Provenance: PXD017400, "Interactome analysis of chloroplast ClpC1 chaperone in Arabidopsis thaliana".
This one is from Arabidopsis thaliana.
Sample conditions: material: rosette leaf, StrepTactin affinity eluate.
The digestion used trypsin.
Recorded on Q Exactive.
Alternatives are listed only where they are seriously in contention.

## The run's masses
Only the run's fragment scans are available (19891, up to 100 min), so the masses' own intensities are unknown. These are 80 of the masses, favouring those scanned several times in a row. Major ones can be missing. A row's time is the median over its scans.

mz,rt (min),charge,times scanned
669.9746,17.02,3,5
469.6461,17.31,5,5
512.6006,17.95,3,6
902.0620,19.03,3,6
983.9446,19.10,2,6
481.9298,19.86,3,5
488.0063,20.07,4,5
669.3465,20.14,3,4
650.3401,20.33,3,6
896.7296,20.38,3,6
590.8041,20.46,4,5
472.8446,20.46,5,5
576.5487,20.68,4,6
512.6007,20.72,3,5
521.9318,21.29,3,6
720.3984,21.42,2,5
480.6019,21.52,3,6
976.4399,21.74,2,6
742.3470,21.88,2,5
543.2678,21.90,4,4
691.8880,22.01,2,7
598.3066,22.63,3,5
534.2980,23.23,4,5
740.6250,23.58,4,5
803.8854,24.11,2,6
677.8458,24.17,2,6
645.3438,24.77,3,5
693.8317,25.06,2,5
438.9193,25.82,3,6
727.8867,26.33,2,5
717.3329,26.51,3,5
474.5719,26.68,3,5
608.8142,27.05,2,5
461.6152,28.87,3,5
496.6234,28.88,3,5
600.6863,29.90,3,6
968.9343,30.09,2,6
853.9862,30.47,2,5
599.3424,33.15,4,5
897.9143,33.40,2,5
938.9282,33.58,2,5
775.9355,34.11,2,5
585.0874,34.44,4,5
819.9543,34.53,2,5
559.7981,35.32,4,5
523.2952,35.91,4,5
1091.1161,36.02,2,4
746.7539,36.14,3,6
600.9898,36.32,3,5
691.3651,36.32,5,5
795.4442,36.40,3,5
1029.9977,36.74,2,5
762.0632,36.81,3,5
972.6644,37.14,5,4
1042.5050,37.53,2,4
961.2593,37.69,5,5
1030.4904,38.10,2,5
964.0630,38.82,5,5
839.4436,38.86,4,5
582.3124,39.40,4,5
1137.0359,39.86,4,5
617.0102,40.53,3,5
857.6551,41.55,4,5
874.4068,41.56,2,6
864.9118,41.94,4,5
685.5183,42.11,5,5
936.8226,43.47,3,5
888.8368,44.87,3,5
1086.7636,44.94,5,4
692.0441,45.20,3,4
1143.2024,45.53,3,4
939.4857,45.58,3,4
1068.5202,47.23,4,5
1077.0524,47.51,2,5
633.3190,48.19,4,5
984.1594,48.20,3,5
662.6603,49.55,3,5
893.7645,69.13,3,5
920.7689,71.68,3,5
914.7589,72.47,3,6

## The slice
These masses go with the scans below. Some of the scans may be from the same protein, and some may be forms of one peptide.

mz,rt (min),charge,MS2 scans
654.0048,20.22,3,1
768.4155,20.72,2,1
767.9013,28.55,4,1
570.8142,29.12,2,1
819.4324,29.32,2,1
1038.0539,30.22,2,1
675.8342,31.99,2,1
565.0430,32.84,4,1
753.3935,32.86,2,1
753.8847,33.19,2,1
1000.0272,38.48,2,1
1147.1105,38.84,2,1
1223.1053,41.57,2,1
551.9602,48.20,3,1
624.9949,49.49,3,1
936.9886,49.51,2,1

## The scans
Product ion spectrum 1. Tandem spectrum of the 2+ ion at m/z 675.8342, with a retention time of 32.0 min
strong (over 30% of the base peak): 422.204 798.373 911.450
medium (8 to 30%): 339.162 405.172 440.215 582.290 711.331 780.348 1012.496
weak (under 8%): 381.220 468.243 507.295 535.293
Identified fragments:
  339.162 b3
  381.220 y3
  422.204 b4-H2O
  440.215 b4
  468.243 y4
  535.293 b5-H2O
  582.290 y5
  711.331 y6
  780.348 y7-H2O
  798.373 y7
  911.450 y8
  1012.496 y9
Proposed sequence: (pyro)-QNLTISENSFSK [99%]
Protein: Protein EXECUTER 2, chloroplastic (EX2, Q94AT5)

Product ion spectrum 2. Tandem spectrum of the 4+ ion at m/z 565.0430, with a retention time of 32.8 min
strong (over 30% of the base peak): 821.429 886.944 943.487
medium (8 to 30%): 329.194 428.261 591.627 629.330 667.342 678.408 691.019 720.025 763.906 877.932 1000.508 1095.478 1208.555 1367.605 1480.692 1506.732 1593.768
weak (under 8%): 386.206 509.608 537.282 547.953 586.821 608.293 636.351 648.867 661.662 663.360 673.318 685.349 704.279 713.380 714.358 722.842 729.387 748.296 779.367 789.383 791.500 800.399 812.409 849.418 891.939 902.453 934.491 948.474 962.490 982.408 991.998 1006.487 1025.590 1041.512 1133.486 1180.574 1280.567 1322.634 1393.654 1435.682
Identified fragments:
  329.194 y3
  386.206 internal-SANI
  428.261 y4
  509.608 y13³⁺
  547.953 y14³⁺
  591.627 y15³⁺
  629.330 y16³⁺
  648.867 y11²⁺
  667.342 y17³⁺
  678.408 y6
  691.019 y18³⁺
  713.380 y12²⁺
  720.025 y19³⁺
  763.906 y13²⁺
  791.500 y7
  812.409 y14-H2O²⁺
  821.429 y14²⁺
  877.932 y15-H2O²⁺
  886.944 y15²⁺
  934.491 y16-H2O²⁺
  943.487 y16²⁺
  991.998 y17-NH3²⁺
  1000.508 y17²⁺
  1025.590 y9
Proposed sequence: VSANIMDTERDSFILHVPGR [99%]
Protein: Protein EXECUTER 2, chloroplastic (EX2, Q94AT5)

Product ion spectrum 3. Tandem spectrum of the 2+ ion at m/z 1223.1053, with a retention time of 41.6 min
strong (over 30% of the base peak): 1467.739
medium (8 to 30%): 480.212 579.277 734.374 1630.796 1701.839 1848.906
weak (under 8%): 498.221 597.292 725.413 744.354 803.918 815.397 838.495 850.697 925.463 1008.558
Identified fragments:
  480.212 b5-H2O
  498.221 b5
  579.277 b6-H2O
  597.292 b6
  725.413 y6
  734.374 y14²⁺
  744.354 b7
  815.397 b8
  838.495 y7
  1467.739 y14
  1630.796 y15
  1701.839 y16
  1848.906 y17
Proposed sequence: (pyro)-QGVETVFAYPGGASMEIHQALTR [90%]
Protein: Acetolactate synthase, chloroplastic (ALS, P17597)

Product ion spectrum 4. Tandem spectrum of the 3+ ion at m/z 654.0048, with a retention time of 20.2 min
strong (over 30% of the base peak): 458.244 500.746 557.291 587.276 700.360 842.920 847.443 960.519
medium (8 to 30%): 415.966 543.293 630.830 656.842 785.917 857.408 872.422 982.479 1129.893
Identified fragments:
  458.244 y4
  500.746 b8²⁺
  557.291 b9²⁺
  587.276 y5
  630.830 b10²⁺
  656.842 y11²⁺
  700.360 y6
  842.920 y14²⁺
  847.443 y7
  872.422 b7
  960.519 y8
  982.479 b8-H2O
Proposed sequence: FKDKESHQIFLEPEGR [99%]
Protein: tRNA uridine 5-carboxymethylaminomethyl modification enzyme C-terminal subdomain domain-containing protein (AXX17_At2g08580, A0A178VS88)

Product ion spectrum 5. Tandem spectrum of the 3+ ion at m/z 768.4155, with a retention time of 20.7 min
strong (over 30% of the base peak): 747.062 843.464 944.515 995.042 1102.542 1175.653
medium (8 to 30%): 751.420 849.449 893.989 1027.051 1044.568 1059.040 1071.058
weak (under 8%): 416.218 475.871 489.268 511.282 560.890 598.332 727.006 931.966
Identified fragments:
  416.218 b4
  489.268 y8²⁺
  751.420 y13²⁺
  843.464 y15²⁺
  849.449 y7
  893.989 y16²⁺
  944.515 y17²⁺
  995.042 y18²⁺
  1044.568 y19²⁺
  1175.653 y10
Proposed sequence: TNVTTTPSPTKPTKPETFISR [90%]
Protein: Acetolactate synthase, chloroplastic (ALS, P17597)

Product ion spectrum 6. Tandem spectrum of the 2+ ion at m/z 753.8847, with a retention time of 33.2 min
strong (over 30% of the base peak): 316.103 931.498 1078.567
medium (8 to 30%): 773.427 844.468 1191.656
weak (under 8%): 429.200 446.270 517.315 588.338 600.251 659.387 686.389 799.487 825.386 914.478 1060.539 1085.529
Identified fragments:
  429.200 b4
  446.270 y4
  517.315 y5
  659.387 y7
  773.427 y8
  844.468 y9
  914.478 y10-NH3
  931.498 y10
  1078.567 y11
  1191.656 y12
Proposed sequence: DEALFSANAAALASR [99%]
Protein: 5-methyltetrahydropteroyltriglutamate--homocysteine methyltransferase 1 (MS1, O50008)

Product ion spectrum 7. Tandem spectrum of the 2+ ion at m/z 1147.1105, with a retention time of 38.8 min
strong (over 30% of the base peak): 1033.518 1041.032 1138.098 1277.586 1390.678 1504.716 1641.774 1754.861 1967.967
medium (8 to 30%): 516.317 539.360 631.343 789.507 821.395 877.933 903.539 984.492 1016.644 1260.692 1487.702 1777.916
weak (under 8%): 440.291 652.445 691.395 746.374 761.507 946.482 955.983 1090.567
Identified fragments:
  440.291 b5
  516.317 y4
  539.360 b6
  631.343 y5
  652.445 b7
  746.374 y6
  761.507 a8
  789.507 b8
  821.395 y14²⁺
  877.933 y15²⁺
  903.539 b9
  946.482 y8
  955.983 y17²⁺
  984.492 y18²⁺
  1016.644 b10
  1033.518 y9
  1041.032 y19²⁺
  1090.567 y20²⁺
  1138.098 prec-H2O²⁺
  1260.692 b12
  1277.586 y11
  1390.678 y12
  1487.702 y13-NH3
  1504.716 y13
  1641.774 y14
  1754.861 y15
  1777.916 b17
  1967.967 y18
Proposed sequence: LVIGGVLHNIEDSSIDDEIVR [99%]
Protein: Protein EXECUTER 2, chloroplastic (EX2, Q94AT5)

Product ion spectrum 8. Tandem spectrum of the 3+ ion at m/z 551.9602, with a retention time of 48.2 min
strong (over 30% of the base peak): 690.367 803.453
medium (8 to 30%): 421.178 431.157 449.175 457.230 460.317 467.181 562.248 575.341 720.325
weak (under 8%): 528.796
Identified fragments:
  449.175 b4-H2O
  457.230 internal-LIDD
  460.317 y4
  467.181 b4
  528.796 y10-H2O²⁺
  562.248 b5-H2O
  575.341 y5
  690.367 y6
  720.325 b7-H2O
  803.453 y7
Proposed sequence: ESSYIGTLIDDLVTK [90%]
Protein: tRNA uridine 5-carboxymethylaminomethyl modification enzyme C-terminal subdomain domain-containing protein (AXX17_At2g08580, A0A178VS88)

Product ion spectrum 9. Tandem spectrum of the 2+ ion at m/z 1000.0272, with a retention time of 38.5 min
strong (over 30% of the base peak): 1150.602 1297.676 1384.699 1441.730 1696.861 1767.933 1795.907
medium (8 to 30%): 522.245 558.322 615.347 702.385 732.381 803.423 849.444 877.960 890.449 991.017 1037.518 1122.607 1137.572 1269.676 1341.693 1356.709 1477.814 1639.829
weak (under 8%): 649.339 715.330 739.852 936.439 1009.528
Identified fragments: -
Proposed sequence: none found

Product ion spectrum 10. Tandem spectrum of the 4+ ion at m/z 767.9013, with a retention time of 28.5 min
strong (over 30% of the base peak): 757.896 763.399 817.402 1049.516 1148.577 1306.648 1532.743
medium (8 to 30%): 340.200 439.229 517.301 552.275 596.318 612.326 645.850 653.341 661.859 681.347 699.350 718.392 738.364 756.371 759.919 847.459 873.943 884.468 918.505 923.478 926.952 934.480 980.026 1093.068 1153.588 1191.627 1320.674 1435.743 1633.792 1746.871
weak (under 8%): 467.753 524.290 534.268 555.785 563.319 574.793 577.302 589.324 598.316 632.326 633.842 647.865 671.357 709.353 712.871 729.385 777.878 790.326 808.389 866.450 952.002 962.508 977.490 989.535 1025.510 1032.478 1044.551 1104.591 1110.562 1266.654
Identified fragments:
  467.753 y8²⁺
  517.301 y4
  534.268 b5-H2O
  552.275 b5
  555.785 b10²⁺
  574.793 y10²⁺
  612.326 b11²⁺
  632.326 y5
  653.341 b12-NH3²⁺
  661.859 b12²⁺
  671.357 a6
  681.347 b6-H2O
  699.350 b6
  709.353 y13-H2O²⁺
  718.392 b13²⁺
  738.364 b7-H2O
  756.371 b7
  759.919 b14-H2O²⁺
  763.399 prec-H2O⁴⁺
  808.389 y15-H2O²⁺
  817.402 y15²⁺
  847.459 y7
  866.450 b8-H2O
  873.943 y16²⁺
  884.468 b8
  923.478 y17²⁺
  934.480 y8
  952.002 b18-H2O²⁺
  980.026 y18²⁺
  1032.478 y9-NH3
  1044.551 y19²⁺
  1049.516 y9
  1093.068 y20²⁺
  1110.562 b10
  1148.577 y10
  1306.648 y12
  1532.743 y14
  1633.792 y15
  1746.871 y16
Proposed sequence: HTEALFGKPEIVITPEGTVDSSKDEQIK [99%]
Protein: UV-B-induced protein At3g17800, chloroplastic (At3g17800, Q9LVJ0)

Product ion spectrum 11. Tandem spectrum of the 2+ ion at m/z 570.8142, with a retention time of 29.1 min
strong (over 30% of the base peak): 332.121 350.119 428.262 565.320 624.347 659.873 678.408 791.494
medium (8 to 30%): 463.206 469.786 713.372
Compared with scan 2, the neutral mass is about 1116.53 Da lighter. Shared peaks include scan 2's y4, y6 and y7.
Identified fragments:
  332.121 b3-H2O
  428.262 y4
  469.786 y8²⁺
  565.320 y5
  678.408 y6
  713.372 b6
  791.494 y7
Proposed sequence: DSFILHVPGR [99%]
Protein: Protein EXECUTER 2, chloroplastic (EX2, Q94AT5)

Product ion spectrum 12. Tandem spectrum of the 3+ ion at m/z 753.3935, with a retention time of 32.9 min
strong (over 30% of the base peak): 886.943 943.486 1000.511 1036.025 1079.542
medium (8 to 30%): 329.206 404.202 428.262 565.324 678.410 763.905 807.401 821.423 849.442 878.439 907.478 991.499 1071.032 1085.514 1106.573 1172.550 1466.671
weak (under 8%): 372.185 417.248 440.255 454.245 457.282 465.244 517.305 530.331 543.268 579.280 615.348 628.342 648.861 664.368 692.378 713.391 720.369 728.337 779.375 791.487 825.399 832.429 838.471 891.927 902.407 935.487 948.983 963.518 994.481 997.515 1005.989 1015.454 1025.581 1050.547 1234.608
Identified fragments:
  372.185 b4
  428.262 y4
  565.324 y5
  648.861 y11²⁺
  678.410 y6
  713.391 y12²⁺
  763.905 y13²⁺
  791.487 y7
  821.423 y14²⁺
  878.439 y15-NH3²⁺
  886.943 y15²⁺
  943.486 y16²⁺
  991.499 y17-H2O²⁺
  1000.511 y17²⁺
  1025.581 y9
  1036.025 y18²⁺
  1071.032 y19-NH3²⁺
  1079.542 y19²⁺
  1466.671 b13
Proposed sequence: VSANIMDTERDSFILHVPGR picked at isotope +1 [90%]
Protein: Protein EXECUTER 2, chloroplastic (EX2, Q94AT5)

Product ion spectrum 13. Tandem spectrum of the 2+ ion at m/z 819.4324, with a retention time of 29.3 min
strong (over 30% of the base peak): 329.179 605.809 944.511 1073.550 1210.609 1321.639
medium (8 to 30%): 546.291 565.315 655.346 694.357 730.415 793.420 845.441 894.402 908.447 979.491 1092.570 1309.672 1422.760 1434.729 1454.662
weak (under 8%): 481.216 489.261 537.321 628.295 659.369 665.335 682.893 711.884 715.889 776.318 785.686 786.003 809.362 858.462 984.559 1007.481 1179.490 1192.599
Identified fragments:
  329.179 b3
  489.261 y5
  546.291 y6
  565.315 b5
  605.809 y12²⁺
  655.346 y13²⁺
  659.369 y7
  694.357 b6
  711.884 y14²⁺
  730.415 y8
  793.420 b7
  845.441 y9
  908.447 b8
  944.511 y10
  979.491 b9
  1073.550 y11
  1092.570 b10
  1192.599 y12-H2O
  1210.609 y12
  1309.672 y13
  1321.639 b13
  1422.760 y14
  1434.729 b14
Proposed sequence: SQLVHEVDALGGDIGK [99%]
Protein: tRNA uridine 5-carboxymethylaminomethyl modification enzyme C-terminal subdomain domain-containing protein (AXX17_At2g08580, A0A178VS88)

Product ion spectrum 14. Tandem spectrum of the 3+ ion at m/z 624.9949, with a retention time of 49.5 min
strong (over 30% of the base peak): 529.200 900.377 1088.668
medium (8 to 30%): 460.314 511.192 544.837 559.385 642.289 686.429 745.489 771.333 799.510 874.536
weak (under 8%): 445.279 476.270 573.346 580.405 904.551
Identified fragments:
  460.314 y4
  511.192 b4-H2O
  529.200 b4
  559.385 y5
  642.289 b5
  745.489 y7
  771.333 b6
  874.536 y8
  900.377 b7
Proposed sequence: (fo)-HFSEIEEVESVVSLLK [75%] / HFS(fo)EIEEVESVVSLLK [10%]
The fragments leave the site open.
Protein: Protein EXECUTER 2, chloroplastic (EX2, Q94AT5)

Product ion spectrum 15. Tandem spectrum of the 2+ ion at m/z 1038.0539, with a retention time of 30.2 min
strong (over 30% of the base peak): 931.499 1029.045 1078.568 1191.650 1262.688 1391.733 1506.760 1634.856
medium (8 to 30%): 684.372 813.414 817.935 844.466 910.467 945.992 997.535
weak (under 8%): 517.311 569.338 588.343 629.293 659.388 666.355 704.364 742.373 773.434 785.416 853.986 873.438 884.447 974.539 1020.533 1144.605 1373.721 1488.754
Compared with scan 6, the neutral mass is about 568.34 Da heavier. Shared peaks include scan 6's y5, y7, y8, y9, y10, y11 and y12. Moved by the same mass: that scan's b4 to 997.535 (b10 here).
Identified fragments:
  517.311 y5
  569.338 b6
  588.343 y6
  659.388 y7
  666.355 b7-H2O
  684.372 b7
  773.434 y8
  785.416 a8
  813.414 b8
  817.935 y16²⁺
  844.466 y9
  884.447 b9
  910.467 y18²⁺
  931.499 y10
  945.992 y19²⁺
  997.535 b10
  1029.045 prec-H2O²⁺
  1078.568 y11
  1144.605 b11
  1191.650 y12
  1262.688 y13
  1373.721 y14-H2O
  1391.733 y14
  1488.754 y15-H2O
  1506.760 y15
  1634.856 y16
Proposed sequence: ALAGQKDEALFSANAAALASR [99%]
Protein: 5-methyltetrahydropteroyltriglutamate--homocysteine methyltransferase 1 (MS1, O50008)

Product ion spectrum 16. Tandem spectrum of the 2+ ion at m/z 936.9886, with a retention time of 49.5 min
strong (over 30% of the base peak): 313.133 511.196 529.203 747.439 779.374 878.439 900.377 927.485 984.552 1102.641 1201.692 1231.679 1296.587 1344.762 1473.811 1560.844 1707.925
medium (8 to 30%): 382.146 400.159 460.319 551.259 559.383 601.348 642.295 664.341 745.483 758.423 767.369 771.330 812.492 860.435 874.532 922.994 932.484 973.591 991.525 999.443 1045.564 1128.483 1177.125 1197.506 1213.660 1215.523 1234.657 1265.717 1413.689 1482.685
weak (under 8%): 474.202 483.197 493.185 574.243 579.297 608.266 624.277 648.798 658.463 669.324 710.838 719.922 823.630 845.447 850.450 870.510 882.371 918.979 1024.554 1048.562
Identified fragments:
  313.133 b2
  382.146 b3-H2O
  400.159 b3
  460.319 y4
  511.196 b4-H2O
  529.203 b4
  559.383 y5
  608.266 b10²⁺
  624.277 b5-H2O
  642.295 b5
  648.798 b11-H2O²⁺
  745.483 y7
  771.330 b6
  845.447 y15-H2O²⁺
  874.532 y8
  882.371 b7-H2O
  900.377 b7
  973.591 y9
  999.443 b8
  1102.641 y10
  1128.483 b9
  1197.506 b10-H2O
  1213.660 y11-H2O
  1215.523 b10
  1231.679 y11
  1296.587 b11-H2O
  1344.762 y12
  1473.811 y13
  1482.685 b13-H2O
  1560.844 y14
  1707.925 y15
Proposed sequence: (fo)-HFSEIEEVESVVSLLK [90%]
Protein: Protein EXECUTER 2, chloroplastic (EX2, Q94AT5)

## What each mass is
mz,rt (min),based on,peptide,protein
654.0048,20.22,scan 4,FKDKESHQIFLEPEGR,tRNA uridine 5-carboxymethylaminomethyl modification enzyme C-terminal subdomain domain-containing protein (A0A178VS88)
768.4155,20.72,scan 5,TNVTTTPSPTKPTKPETFISR,ALS
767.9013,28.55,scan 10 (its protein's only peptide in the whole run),HTEALFGKPEIVITPEGTVDSSKDEQIK,At3g17800 (rests on one peptide)
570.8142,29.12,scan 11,DSFILHVPGR,EX2
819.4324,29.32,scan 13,SQLVHEVDALGGDIGK,tRNA uridine 5-carboxymethylaminomethyl modification enzyme C-terminal subdomain domain-containing protein (A0A178VS88)
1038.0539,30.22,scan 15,ALAGQKDEALFSANAAALASR,MS1
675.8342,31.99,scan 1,(pyro)-QNLTISENSFSK,EX2
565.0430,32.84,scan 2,VSANIMDTERDSFILHVPGR,EX2
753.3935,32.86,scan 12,VSANIMDTERDSFILHVPGR picked at isotope +1,EX2
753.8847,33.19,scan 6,DEALFSANAAALASR,MS1
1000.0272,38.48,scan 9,unlabelled,-
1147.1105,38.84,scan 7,LVIGGVLHNIEDSSIDDEIVR,EX2
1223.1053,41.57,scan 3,(pyro)-QGVETVFAYPGGASMEIHQALTR,ALS
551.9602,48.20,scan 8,ESSYIGTLIDDLVTK,tRNA uridine 5-carboxymethylaminomethyl modification enzyme C-terminal subdomain domain-containing protein (A0A178VS88)
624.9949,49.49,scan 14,(fo)-HFSEIEEVESVVSLLK (site uncertain),EX2
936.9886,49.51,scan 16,(fo)-HFSEIEEVESVVSLLK,EX2

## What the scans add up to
- Scans 1, 2, 7, 11, 12, 14 and 16: 5 peptides of Protein EXECUTER 2, chloroplastic (EX2, Q94AT5). These scans cover residues 95-110, 243-254 and 379-419 of its 651 residues.
- Scans 3 and 5: 2 peptides of Acetolactate synthase, chloroplastic (ALS, P17597). These scans cover residues 70-90 and 110-132 of its 670 residues.
- Scans 4, 8 and 13: 3 peptides of tRNA uridine 5-carboxymethylaminomethyl modification enzyme C-terminal subdomain domain-containing protein (AXX17_At2g08580, A0A178VS88). These scans cover residues 522-537, 753-768 and 872-886 of its 1122 residues.
- Scans 6 and 15: 2 peptides of 5-methyltetrahydropteroyltriglutamate--homocysteine methyltransferase 1 (MS1, O50008). These scans cover residues 367-387 of its 765 residues.